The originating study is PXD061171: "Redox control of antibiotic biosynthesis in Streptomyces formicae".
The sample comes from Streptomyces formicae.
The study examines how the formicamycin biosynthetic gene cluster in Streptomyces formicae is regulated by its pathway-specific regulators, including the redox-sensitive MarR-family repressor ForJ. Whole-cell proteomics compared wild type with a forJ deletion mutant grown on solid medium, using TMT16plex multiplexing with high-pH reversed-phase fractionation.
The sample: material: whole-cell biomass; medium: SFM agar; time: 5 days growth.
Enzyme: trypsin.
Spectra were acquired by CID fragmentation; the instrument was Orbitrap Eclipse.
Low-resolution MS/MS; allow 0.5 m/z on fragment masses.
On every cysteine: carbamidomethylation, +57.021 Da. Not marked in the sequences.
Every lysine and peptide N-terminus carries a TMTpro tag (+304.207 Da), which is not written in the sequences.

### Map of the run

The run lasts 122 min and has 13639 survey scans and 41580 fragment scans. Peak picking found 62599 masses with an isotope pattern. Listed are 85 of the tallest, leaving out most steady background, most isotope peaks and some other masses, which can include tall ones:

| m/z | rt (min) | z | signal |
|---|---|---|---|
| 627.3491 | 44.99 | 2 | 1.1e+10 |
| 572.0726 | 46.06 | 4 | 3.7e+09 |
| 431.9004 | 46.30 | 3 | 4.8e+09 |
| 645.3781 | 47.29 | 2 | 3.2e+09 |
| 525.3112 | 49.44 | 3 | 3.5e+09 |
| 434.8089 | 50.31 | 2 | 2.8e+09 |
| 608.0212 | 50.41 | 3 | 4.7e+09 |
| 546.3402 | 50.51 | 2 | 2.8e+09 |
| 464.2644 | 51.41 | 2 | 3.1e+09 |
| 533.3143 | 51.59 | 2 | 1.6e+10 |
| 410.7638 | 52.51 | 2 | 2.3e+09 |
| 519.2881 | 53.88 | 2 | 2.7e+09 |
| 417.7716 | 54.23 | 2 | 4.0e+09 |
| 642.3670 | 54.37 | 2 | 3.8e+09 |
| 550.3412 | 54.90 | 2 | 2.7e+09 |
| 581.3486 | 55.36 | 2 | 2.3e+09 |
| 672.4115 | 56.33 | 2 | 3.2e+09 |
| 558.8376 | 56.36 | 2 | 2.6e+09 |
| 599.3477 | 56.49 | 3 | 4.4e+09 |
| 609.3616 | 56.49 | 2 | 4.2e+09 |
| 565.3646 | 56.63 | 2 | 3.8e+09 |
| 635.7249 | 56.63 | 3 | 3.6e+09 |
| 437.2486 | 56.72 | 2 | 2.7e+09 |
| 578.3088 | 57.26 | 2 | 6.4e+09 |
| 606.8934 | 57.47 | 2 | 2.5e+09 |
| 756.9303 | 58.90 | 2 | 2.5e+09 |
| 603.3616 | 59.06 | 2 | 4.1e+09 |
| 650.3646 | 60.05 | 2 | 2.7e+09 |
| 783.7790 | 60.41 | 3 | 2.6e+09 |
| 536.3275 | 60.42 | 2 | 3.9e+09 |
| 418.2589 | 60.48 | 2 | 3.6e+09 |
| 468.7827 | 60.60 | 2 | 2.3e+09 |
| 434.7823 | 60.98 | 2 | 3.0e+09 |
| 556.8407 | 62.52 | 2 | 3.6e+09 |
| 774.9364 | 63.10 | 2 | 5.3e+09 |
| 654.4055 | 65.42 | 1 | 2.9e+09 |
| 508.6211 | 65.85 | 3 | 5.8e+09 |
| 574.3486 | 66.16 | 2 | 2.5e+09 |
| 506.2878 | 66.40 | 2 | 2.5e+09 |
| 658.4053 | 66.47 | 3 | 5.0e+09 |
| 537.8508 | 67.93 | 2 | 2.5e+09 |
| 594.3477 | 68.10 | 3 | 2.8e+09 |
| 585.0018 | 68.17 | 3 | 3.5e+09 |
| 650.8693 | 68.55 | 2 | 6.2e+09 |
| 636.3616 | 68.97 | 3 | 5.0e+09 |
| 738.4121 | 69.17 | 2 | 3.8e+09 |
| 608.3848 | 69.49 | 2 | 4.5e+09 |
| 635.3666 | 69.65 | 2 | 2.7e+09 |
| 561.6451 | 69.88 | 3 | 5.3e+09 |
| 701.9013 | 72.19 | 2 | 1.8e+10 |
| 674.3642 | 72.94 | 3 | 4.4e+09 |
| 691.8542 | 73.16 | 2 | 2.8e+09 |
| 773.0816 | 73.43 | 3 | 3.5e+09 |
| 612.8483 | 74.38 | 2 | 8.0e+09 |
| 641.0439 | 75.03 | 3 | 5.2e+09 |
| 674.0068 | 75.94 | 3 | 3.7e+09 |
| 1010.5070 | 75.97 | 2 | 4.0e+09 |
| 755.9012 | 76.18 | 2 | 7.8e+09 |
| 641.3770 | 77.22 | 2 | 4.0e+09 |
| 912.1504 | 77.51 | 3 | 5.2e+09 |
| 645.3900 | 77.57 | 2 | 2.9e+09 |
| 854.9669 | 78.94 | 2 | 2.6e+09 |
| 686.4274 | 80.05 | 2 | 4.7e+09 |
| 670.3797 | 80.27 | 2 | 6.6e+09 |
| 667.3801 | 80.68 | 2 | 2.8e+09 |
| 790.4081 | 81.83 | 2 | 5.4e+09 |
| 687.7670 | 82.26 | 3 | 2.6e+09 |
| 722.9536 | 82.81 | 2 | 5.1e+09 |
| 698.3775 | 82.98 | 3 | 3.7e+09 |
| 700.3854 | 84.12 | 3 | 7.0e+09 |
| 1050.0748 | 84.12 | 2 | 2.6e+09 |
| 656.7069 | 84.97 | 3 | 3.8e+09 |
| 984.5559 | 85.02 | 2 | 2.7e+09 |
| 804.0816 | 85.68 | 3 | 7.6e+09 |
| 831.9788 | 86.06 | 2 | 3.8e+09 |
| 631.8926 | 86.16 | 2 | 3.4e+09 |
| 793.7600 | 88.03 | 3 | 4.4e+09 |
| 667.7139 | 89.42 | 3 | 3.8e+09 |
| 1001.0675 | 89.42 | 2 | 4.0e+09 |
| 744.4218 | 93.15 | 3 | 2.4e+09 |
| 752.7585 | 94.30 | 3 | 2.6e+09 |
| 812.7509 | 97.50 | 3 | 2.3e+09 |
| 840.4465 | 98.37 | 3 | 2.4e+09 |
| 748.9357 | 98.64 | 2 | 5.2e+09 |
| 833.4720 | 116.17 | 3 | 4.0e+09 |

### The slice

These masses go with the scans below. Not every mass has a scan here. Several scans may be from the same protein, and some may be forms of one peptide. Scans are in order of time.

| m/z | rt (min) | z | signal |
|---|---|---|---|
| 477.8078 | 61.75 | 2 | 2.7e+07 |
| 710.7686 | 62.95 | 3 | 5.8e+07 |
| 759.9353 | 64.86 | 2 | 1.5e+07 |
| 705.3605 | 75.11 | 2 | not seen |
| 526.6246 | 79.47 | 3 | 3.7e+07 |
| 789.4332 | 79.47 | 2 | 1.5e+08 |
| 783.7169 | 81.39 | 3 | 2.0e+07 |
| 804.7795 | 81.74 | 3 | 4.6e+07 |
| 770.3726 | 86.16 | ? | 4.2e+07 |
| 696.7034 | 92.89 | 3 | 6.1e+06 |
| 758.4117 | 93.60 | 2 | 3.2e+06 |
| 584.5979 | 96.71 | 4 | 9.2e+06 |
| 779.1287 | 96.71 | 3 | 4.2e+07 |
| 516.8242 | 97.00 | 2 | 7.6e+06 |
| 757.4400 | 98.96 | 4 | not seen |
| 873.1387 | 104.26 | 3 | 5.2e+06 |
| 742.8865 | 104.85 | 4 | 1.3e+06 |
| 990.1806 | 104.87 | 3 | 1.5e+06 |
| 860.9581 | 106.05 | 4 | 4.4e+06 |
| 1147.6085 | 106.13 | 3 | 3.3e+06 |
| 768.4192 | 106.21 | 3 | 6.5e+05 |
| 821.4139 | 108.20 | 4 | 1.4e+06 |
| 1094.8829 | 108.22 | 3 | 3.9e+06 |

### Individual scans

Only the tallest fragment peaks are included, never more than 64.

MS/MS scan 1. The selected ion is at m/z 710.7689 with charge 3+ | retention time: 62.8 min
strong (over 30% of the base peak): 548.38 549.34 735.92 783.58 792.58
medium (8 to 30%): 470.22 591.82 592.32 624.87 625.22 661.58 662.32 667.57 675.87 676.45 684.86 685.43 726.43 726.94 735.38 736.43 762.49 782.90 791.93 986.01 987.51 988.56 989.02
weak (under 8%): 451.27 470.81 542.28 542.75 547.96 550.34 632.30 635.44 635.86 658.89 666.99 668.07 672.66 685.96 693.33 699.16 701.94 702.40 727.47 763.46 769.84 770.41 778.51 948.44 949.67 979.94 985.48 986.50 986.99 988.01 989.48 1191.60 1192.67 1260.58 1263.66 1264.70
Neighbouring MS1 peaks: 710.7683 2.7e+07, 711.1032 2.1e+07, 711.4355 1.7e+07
Assigned peaks: y1 = 451.27, y2 = 548.38, y3 = 661.58, y4 = 762.49, y9 = 1191.60, b3^2 = 470.22, b6^2 = 591.82, b7^2 = 635.44, b8^2 = 684.86, b9^2 = 735.92, b10^2 = 791.93, b8-18^2 = 675.87, b9-18^2 = 726.43, b10-18^2 = 782.90, y2+i = 549.34, y4+i = 763.46
Putative peptide: KSDGSVSVTIPK (very high, 99%)
Source protein: Putative secreted protein (KY5_2989, A0A291Q938)

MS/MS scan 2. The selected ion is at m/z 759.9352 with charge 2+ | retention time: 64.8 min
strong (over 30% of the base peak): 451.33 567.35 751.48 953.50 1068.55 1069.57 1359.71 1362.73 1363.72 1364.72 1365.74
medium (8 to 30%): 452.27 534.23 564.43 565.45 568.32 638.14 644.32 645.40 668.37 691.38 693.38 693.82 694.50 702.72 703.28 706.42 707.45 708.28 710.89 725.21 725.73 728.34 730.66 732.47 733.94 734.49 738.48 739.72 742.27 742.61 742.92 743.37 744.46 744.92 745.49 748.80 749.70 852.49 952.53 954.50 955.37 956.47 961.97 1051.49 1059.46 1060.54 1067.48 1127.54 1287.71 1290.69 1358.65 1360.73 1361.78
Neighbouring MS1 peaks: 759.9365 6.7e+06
Assigned peaks: y1 = 451.33, y2 = 564.43, y3 = 693.38, y6 = 952.53, y7 = 1067.48, b1 = 452.27, b2 = 567.35, b3 = 668.37, b6 = 955.37, b7 = 1068.55, b4-18 = 707.45
Putative peptide: FDTGTEIK (very high, 99%)
Source protein: Enoyl-CoA hydratase [isoleucine degradation] (KY5_7098, A0A291QKS7)

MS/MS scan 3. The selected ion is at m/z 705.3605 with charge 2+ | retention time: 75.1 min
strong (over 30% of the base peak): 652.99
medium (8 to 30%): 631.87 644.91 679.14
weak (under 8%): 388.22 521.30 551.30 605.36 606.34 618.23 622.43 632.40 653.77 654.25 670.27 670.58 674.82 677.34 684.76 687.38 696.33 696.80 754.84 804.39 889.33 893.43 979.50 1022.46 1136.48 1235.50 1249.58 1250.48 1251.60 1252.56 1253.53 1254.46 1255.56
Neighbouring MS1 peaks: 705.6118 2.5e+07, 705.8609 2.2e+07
Assigned peaks: y3 = 388.22, y6 = 889.33, b2 = 521.30, b4 = 893.43, b5 = 1022.46, a3 = 679.14, precursor-18^2 = 696.33
Putative peptide: TDWWENVR (moderate, 80%)
Source protein: CDP-glycosylpolyol phosphate:glycosylpolyol glycosylpolyolphosphotransferase (KY5_3147c, A0A291Q9K8), if the peptide is right

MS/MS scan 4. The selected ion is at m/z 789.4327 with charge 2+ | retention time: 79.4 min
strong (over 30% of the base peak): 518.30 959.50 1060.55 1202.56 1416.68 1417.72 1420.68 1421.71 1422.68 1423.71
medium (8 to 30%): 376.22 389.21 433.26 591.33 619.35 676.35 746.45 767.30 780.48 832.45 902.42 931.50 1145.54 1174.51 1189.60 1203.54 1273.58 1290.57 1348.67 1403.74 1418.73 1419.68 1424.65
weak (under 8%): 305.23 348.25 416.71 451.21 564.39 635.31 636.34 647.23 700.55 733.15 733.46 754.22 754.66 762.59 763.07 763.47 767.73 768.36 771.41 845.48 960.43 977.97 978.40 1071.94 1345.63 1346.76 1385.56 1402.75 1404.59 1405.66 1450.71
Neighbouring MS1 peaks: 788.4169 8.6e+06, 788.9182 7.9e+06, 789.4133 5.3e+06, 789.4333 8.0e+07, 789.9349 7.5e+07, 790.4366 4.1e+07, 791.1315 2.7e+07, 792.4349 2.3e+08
Assigned peaks: y3 = 389.21, y4 = 518.30, y5 = 647.23, y6 = 746.45, y7 = 845.48, y8 = 902.42, y9 = 959.50, y10 = 1145.54, y11 = 1202.56, b1 = 376.22, b2 = 433.26, b3 = 619.35, b4 = 676.35, b5 = 733.46, b6 = 832.45, b7 = 931.50, b8 = 1060.55, b9 = 1189.60, b10 = 1290.57, b11 = 1403.74, y10-18^2 = 564.39, a1 = 348.25, a3 = 591.33, precursor-18^2 = 780.48, y9+i = 960.43, y11+i = 1203.54, b11+i = 1404.59
Putative peptide: AGWGGVVEETLR (very high, 99%)
Source protein: Putative cytochrome P450 hydroxylase (KY5_0744, A0A291Q2D2)

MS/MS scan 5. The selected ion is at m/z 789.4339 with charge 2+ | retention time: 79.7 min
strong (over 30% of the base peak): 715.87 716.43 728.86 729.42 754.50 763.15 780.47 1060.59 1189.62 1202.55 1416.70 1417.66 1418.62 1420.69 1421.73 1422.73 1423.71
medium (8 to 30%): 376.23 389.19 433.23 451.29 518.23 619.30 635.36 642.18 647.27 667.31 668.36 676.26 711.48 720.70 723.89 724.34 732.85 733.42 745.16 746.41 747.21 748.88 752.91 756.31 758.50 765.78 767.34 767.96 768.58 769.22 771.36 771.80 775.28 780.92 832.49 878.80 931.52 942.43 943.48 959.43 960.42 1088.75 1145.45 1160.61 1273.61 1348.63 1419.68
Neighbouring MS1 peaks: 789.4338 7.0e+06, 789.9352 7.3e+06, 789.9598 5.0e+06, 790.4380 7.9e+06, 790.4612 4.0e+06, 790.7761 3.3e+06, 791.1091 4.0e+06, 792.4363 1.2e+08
The same precursor as scan 4 and at about the same time. The peaks in common include scan 4's b9, y3, y4, y5, y6, y9, y10 and y11.
Assigned peaks: y3 = 389.19, y4 = 518.23, y5 = 647.27, y6 = 746.41, y9 = 959.43, y10 = 1145.45, y11 = 1202.55, b1 = 376.23, b2 = 433.23, b3 = 619.30, b4 = 676.26, b5 = 733.42, b6 = 832.49, b7 = 931.52, b8 = 1060.59, b9 = 1189.62, precursor-18^2 = 780.47, y9+i = 960.42
Putative peptide: AGWGGVVEETLR (very high, 99%)
Source protein: Putative cytochrome P450 hydroxylase (KY5_0744, A0A291Q2D2)

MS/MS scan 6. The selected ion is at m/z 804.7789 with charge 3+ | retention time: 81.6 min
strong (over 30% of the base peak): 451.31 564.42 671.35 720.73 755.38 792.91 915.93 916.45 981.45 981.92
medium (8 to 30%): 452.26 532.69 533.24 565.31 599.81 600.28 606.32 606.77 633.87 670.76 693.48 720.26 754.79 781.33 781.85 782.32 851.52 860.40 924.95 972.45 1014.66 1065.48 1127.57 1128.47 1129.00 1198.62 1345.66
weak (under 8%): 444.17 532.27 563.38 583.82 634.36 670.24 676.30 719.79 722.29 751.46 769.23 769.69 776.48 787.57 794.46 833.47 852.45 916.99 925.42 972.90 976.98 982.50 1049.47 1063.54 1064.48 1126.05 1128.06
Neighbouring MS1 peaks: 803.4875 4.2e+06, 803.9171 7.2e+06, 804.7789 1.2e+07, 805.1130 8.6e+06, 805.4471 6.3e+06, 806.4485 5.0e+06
Relative to scan 2, the neutral mass is about 893.46 Da heavier. The peaks in common include that scan's y1, y2 and y3. Moved by the same mass: scan 2's b1 to 1345.66 (b10 here).
Assigned peaks: y1 = 451.31, y2 = 564.42, y3 = 693.48, y4 = 794.46, y5 = 851.52, b7 = 1014.66, b8 = 1127.57, b9 = 1198.62, b9^2 = 599.81, b10 = 1345.66, b12^2 = 781.33, b14^2 = 860.40, b15^2 = 924.95, b16^2 = 981.45, y4-18 = 776.48, y5-18 = 833.47, y9-18^2 = 634.36, b15-18^2 = 915.93, b16-18^2 = 972.45, y1+i = 452.26, y2+i = 565.31, y5+i = 852.45
Putative peptide: IGPENAQLAFDTGTEIK (very high, 99%)
Source protein: Enoyl-CoA hydratase [isoleucine degradation] (KY5_7098, A0A291QKS7)

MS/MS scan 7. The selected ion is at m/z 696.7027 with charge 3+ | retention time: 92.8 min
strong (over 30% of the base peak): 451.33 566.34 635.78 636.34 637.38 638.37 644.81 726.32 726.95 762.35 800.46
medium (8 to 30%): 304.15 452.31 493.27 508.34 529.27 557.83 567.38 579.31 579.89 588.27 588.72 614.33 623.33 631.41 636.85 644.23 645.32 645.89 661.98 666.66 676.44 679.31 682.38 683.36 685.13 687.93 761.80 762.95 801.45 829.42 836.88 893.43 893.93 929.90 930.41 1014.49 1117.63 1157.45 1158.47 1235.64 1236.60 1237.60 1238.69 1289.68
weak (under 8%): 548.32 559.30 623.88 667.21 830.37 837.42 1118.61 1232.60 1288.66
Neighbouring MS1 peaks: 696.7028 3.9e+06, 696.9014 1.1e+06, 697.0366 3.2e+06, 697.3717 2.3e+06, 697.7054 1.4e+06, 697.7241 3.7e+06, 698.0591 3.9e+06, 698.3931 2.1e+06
Assigned peaks: y1 = 451.33, y2 = 566.34, y4 = 800.46, b3 = 682.38, b4 = 829.42, b8^2 = 588.72, b9 = 1288.66, b9^2 = 644.81, b10^2 = 726.32, b11^2 = 762.35, y2-18 = 548.32, b8-18^2 = 579.31, b9-18^2 = 635.78, y1+i = 452.31, y2+i = 567.38, y4+i = 801.45, b4+i = 830.37
Putative peptide: VMFFGSDSLYADK (very high, 99%)
Source protein: Putative secreted protein (KY5_2989, A0A291Q938)

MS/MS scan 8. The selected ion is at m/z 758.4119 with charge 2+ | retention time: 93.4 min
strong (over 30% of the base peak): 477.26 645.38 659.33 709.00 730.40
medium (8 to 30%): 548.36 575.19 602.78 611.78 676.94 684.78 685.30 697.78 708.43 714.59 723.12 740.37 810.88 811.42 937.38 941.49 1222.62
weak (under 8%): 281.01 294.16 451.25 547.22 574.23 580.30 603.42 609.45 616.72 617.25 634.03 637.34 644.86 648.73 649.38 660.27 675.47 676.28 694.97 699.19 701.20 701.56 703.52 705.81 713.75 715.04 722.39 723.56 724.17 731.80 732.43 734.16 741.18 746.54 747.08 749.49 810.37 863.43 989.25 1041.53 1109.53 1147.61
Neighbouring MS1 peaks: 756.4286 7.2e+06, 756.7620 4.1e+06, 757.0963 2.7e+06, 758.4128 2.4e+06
Assigned peaks: y2 = 294.16, y5 = 575.19, b2 = 580.30, b5 = 941.49, b7 = 1109.53, b8 = 1222.62, b3-18 = 659.33, a3 = 649.38, precursor-18^2 = 749.49
Putative peptide: QFPTYPAIFQ (high, 95%)
Source protein: Putative secreted protein (KY5_2989, A0A291Q938)

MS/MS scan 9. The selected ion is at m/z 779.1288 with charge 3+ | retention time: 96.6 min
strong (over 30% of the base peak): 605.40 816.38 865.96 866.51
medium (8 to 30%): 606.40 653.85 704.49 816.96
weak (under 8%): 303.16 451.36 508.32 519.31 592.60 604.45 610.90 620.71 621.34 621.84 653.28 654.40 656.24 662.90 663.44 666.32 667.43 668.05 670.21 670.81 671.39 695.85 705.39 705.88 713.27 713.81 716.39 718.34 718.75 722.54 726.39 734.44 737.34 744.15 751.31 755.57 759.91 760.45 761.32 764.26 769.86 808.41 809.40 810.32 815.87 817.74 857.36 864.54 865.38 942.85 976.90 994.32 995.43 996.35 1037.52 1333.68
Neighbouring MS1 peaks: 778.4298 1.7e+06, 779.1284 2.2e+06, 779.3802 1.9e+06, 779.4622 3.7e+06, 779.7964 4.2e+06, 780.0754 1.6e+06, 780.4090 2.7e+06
Assigned peaks: y1 = 451.36, y3 = 605.40, y4 = 704.49, y11^2 = 737.34, b9^2 = 610.90, b10^2 = 667.43, b12^2 = 759.91, b13^2 = 816.38, b14^2 = 865.96, y3+i = 606.40, y4+i = 705.39
Putative peptide: ILSTSGLDEIGQLVPGK (very high, 99%)
Source protein: Putative secreted protein (KY5_2989, A0A291Q938)

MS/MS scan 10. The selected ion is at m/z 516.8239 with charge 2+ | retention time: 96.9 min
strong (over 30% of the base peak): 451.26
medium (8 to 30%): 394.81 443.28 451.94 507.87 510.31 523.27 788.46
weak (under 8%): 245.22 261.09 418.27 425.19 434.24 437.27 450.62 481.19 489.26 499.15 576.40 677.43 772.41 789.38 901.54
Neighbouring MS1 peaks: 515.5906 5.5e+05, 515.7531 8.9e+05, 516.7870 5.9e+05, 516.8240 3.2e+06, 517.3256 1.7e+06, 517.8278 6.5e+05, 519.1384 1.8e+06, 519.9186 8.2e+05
Assigned peaks: y2 = 245.22, y5 = 510.31, b2 = 523.27, b5 = 788.46, b6 = 901.54, precursor-18^2 = 507.87, b5+i = 789.38
Putative peptide: FAPPALL (high, 95%)
Source protein: Enoyl-CoA hydratase [isoleucine degradation] (KY5_7098, A0A291QKS7)

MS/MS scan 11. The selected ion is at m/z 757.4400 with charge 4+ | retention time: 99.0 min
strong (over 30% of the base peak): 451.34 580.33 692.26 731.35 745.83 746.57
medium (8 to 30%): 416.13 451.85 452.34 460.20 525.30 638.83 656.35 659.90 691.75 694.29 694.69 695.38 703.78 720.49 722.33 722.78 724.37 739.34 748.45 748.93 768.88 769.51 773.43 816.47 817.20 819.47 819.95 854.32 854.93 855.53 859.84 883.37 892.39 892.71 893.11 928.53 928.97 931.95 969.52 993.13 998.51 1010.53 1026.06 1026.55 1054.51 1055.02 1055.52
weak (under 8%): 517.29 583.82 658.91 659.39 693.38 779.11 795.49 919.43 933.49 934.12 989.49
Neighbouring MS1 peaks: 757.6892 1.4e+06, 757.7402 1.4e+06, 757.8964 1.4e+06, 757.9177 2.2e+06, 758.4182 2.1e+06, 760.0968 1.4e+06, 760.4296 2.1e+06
Assigned peaks: y1 = 451.34, y2 = 580.33, y5 = 919.43, y10^2 = 720.49, y11^2 = 768.88, b2 = 517.29, b11^2 = 933.49, b13^2 = 1026.06, b8^2 or b4 = 745.83
Putative peptide: IVDLLAEKPMFANGPELEK (very high, 99%)
Source protein: Putative secreted protein (KY5_2989, A0A291Q938)

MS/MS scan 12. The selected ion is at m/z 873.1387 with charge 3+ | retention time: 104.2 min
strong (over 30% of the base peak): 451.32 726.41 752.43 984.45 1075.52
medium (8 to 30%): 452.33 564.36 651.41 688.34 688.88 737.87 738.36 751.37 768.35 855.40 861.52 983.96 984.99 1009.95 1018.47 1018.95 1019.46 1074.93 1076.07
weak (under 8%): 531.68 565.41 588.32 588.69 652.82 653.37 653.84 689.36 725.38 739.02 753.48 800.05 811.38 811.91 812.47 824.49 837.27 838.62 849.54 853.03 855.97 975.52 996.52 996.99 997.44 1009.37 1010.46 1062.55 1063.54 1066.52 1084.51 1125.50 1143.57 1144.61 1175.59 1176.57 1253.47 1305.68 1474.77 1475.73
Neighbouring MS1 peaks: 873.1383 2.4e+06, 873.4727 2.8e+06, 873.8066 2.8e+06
Assigned peaks: y1 = 451.32, y2 = 564.36, y3 = 651.41, y4 = 752.43, y6 = 996.52, y7 = 1143.57, b8 = 1062.55, b9 = 1175.59, b9^2 = 588.32, b10^2 = 652.82, b11^2 = 688.34, b12 = 1474.77, b12^2 = 738.36, b13^2 = 811.38, b16^2 = 984.45, y5-18 = 849.54, y7-18 = 1125.50, b17-18^2 = 1018.47, b18-18^2 = 1074.93, y1+i = 452.33, y2+i = 565.41, y4+i = 753.48, b8+i = 1063.54, b9+i = 1176.57, b12+i = 1475.73
Putative peptide: ALAGCDAVIEAVFEDTSLK (high, 90%)
Source protein: Enoyl-CoA hydratase [isoleucine degradation] (KY5_7098, A0A291QKS7)

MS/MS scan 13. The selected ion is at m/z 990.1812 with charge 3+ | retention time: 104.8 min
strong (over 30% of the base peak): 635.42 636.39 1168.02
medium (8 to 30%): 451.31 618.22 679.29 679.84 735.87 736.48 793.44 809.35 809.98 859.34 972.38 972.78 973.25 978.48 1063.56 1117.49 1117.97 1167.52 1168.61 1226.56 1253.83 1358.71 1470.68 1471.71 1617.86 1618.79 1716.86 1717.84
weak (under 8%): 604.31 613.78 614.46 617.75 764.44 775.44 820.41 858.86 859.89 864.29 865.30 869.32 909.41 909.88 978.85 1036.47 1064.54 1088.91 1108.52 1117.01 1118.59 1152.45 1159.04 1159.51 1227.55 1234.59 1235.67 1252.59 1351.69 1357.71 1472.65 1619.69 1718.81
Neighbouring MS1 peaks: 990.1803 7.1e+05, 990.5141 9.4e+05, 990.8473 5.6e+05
Assigned peaks: y1 = 451.31, y3 = 635.42, y4 = 736.48, y5 = 793.44, y7 = 1036.47, y9 = 1252.59, y10 = 1351.69, b3 = 604.31, b5 = 820.41, b7 = 1063.56, b8 = 1226.56, b9 = 1357.71, b9^2 = 679.29, b10 = 1470.68, b10^2 = 735.87, b11 = 1617.86, b11^2 = 809.35, b12 = 1716.86, b12^2 = 858.86, b13^2 = 909.41, b17^2 = 1117.49, b18^2 = 1168.02, y5-18 = 775.44, y9-18 = 1234.59, y3+i = 636.39, b7+i = 1064.54, b8+i = 1227.55
Putative peptide: SLVESGWYMLFVTDDQGTPSK (very high, 99%)
Source protein: Putative secreted protein (KY5_2989, A0A291Q938)

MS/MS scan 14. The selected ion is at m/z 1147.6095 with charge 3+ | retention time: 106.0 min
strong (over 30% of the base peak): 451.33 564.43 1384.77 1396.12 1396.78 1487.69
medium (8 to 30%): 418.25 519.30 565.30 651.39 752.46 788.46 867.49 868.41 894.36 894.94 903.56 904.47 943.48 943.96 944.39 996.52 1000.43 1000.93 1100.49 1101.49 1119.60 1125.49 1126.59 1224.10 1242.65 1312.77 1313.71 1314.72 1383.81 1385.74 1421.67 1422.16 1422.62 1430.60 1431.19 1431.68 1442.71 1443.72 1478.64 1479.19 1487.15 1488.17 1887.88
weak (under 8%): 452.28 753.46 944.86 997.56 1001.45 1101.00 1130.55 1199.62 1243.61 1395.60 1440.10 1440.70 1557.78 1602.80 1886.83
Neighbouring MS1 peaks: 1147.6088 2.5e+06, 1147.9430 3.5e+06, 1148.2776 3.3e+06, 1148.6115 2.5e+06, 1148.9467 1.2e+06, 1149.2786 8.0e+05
Against scan 12, this peptide measures about 823.41 Da heavier. Shared peaks include scan 12's y1, y2, y3, y4 and y6. Moved by the same mass, divided by the ion's charge: scan 12's b16^2 to 1396.12 (b24^2 here).
Assigned peaks: y1 = 451.33, y2 = 564.43, y3 = 651.39, y4 = 752.46, y5 = 867.49, y6 = 996.52, y8 = 1242.65, y9 = 1313.71, y10 = 1442.71, y15^2 = 1000.93, b1 = 418.25, b2 = 519.30, b5 = 788.46, b6 = 903.56, b9 = 1199.62, b10 = 1312.77, b11 = 1383.81, b12 = 1440.70, b15^2 = 894.36, b16^2 = 943.48, b24^2 = 1396.12, y7-17 = 1126.59, b7 or b17^2 = 1000.43, y1+i = 452.28, y2+i = 565.30, y4+i = 753.46, b6+i = 904.47, y6+i = 997.56, y8+i = 1243.61, y9+i = 1314.72, y10+i = 1443.72
Putative peptide: ITPTADPQALAGCDAVIEAVFEDTSLK (very high, 99%)
Source protein: Enoyl-CoA hydratase [isoleucine degradation] (KY5_7098, A0A291QKS7)

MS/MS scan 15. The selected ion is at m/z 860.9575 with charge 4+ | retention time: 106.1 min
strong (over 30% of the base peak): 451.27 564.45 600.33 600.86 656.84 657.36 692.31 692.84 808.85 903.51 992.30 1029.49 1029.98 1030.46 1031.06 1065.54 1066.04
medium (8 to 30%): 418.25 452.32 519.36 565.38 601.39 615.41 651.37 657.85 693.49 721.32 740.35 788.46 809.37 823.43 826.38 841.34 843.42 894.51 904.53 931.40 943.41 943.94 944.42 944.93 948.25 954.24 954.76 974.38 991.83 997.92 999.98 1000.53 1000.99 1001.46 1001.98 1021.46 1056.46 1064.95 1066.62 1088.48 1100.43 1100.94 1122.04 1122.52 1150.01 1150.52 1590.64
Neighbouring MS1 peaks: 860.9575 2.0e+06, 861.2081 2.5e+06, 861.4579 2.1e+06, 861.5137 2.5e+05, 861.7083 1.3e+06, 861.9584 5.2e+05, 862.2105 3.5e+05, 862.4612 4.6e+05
Same neutral mass as scan 14, at another charge and at about the same time. The peaks in common include scan 14's b1, b2, b5, b6, b16^2, y1, y2 and y3.
Assigned peaks: y1 = 451.27, y2 = 564.45, y3 = 651.37, y15^2 = 1001.46, y16^2 = 1029.98, y17^2 = 1065.54, y18^2 = 1122.04, b1 = 418.25, b2 = 519.36, b5 = 788.46, b6 = 903.51, b7 = 1000.53, b16^2 = 943.94, b17^2 = 999.98, b19^2 = 1100.43, b20^2 = 1150.01, y1+i = 452.32, y2+i = 565.38, b6+i = 904.53
Putative peptide: ITPTADPQALAGCDAVIEAVFEDTSLK (very high, 99%)
Source protein: Enoyl-CoA hydratase [isoleucine degradation] (KY5_7098, A0A291QKS7)

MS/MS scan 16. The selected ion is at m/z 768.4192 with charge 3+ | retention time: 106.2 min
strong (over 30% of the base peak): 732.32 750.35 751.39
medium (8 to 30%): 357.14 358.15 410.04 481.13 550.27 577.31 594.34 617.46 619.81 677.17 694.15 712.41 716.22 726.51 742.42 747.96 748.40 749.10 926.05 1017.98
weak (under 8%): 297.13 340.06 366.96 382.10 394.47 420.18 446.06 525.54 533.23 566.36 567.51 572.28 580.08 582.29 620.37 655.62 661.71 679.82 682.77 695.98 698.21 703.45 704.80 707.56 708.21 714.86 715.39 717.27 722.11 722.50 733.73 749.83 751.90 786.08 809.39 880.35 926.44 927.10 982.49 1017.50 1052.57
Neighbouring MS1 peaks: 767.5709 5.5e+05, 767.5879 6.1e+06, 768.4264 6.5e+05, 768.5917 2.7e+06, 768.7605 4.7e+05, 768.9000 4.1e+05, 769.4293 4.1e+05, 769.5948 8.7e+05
Assigned peaks: y3 = 340.06, y5 = 566.36, y8 = 809.39, y9 = 880.35, b1 = 420.18, b2 = 533.23, b10^2 = 677.17, b11^2 = 712.41, b12^2 = 747.96, b16^2 = 926.05, b18^2 = 1017.98
Putative peptide: DIPLPDGQVIAAGDAILASY (high, 90%)
Source protein: Putative cytochrome P450 hydroxylase (KY5_0744, A0A291Q2D2)

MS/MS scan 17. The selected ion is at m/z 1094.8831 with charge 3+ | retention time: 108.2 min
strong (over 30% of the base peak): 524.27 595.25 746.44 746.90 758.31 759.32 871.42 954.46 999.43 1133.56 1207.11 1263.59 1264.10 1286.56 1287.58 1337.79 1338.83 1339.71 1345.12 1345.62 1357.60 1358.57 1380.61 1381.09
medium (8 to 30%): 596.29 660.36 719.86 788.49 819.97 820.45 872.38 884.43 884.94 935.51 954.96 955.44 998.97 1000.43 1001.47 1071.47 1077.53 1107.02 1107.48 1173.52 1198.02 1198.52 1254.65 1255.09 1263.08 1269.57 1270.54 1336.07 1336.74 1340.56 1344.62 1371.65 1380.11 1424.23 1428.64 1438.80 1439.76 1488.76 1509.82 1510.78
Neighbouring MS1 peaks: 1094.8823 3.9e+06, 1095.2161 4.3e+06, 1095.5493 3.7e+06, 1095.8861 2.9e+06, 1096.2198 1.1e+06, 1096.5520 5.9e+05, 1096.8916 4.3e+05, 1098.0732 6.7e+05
Assigned peaks: y4 = 524.27, y5 = 595.25, y6 = 758.31, y7 = 871.42, y8 = 1000.43, y9 = 1071.47, y11 = 1286.56, y12 = 1357.60, y13 = 1428.64, b5 = 788.49, b6 = 935.51, b10 = 1337.79, b11 = 1438.80, b12 = 1509.82, b14^2 = 884.94, b17^2 = 999.43, b19^2 = 1107.02, b22^2 = 1263.59, b23^2 = 1345.12, b24^2 = 1380.61, y11-17 = 1269.57, b16-18^2 = 954.46, y5+i = 596.29, y6+i = 759.32, y7+i = 872.38, y8+i = 1001.47, y11-17+i = 1270.54, b10+i = 1338.83, y12+i = 1358.57, b11+i = 1439.76, b12+i = 1510.78
Putative peptide: LVDGVFSTTLTAEESAANTAELYASFDR (very high, 99%)
Source protein: Putative cytochrome P450 hydroxylase (KY5_0744, A0A291Q2D2)

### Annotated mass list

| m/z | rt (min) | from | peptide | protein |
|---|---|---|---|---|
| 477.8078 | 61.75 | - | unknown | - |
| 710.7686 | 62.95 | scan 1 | KSDGSVSVTIPK | Putative secreted protein (A0A291Q938) |
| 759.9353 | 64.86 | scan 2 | FDTGTEIK | Enoyl-CoA hydratase [isoleucine degradation] (A0A291QKS7) |
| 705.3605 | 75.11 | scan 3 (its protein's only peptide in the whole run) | TDWWENVR (uncertain) | CDP-glycosylpolyol phosphate:glycosylpolyol glycosylpolyolphosphotransferase (A0A291Q9K8), if the peptide is right (rests on one peptide) |
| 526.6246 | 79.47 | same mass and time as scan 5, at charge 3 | AGWGGVVEETLR | Putative cytochrome P450 hydroxylase (A0A291Q2D2) |
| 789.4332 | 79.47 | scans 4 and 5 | AGWGGVVEETLR | Putative cytochrome P450 hydroxylase (A0A291Q2D2) |
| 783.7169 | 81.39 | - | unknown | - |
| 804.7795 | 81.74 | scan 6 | IGPENAQLAFDTGTEIK | Enoyl-CoA hydratase [isoleucine degradation] (A0A291QKS7) |
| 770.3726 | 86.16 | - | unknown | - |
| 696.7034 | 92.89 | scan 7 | VMFFGSDSLYADK | Putative secreted protein (A0A291Q938) |
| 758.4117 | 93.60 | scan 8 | QFPTYPAIFQ | Putative secreted protein (A0A291Q938) |
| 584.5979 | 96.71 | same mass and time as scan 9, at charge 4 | ILSTSGLDEIGQLVPGK | Putative secreted protein (A0A291Q938) |
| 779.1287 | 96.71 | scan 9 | ILSTSGLDEIGQLVPGK | Putative secreted protein (A0A291Q938) |
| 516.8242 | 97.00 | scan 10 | FAPPALL | Enoyl-CoA hydratase [isoleucine degradation] (A0A291QKS7) |
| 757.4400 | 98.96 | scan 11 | IVDLLAEKPMFANGPELEK | Putative secreted protein (A0A291Q938) |
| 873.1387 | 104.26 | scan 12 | ALAGCDAVIEAVFEDTSLK | Enoyl-CoA hydratase [isoleucine degradation] (A0A291QKS7) |
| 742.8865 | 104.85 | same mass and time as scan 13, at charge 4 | SLVESGWYMLFVTDDQGTPSK | Putative secreted protein (A0A291Q938) |
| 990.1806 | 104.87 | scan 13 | SLVESGWYMLFVTDDQGTPSK | Putative secreted protein (A0A291Q938) |
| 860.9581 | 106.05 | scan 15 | ITPTADPQALAGCDAVIEAVFEDTSLK | Enoyl-CoA hydratase [isoleucine degradation] (A0A291QKS7) |
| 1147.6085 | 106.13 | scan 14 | ITPTADPQALAGCDAVIEAVFEDTSLK | Enoyl-CoA hydratase [isoleucine degradation] (A0A291QKS7) |
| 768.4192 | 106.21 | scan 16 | DIPLPDGQVIAAGDAILASY | Putative cytochrome P450 hydroxylase (A0A291Q2D2) |
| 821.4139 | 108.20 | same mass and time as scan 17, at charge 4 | LVDGVFSTTLTAEESAANTAELYASFDR | Putative cytochrome P450 hydroxylase (A0A291Q2D2) |
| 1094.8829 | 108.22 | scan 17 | LVDGVFSTTLTAEESAANTAELYASFDR | Putative cytochrome P450 hydroxylase (A0A291Q2D2) |

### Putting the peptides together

- Scans 1, 7, 8, 9, 11 and 13: 6 peptides of Putative secreted protein (KY5_2989, A0A291Q938). These scans cover residues 300-316, 335-344, 426-444, 513-525, 604-615 and 618-638 of its 645 residues.
- Scans 2, 6, 10, 12, 14 and 15: 5 peptides of Enoyl-CoA hydratase [isoleucine degradation] (KY5_7098, A0A291QKS7). These scans cover residues 77-93, 388-414 and 704-710 of its 723 residues.
- Scans 4, 5, 16 and 17: 3 peptides of Putative cytochrome P450 hydroxylase (KY5_0744, A0A291Q2D2). These scans cover residues 182-209, 285-296 and 312-331 of its 422 residues.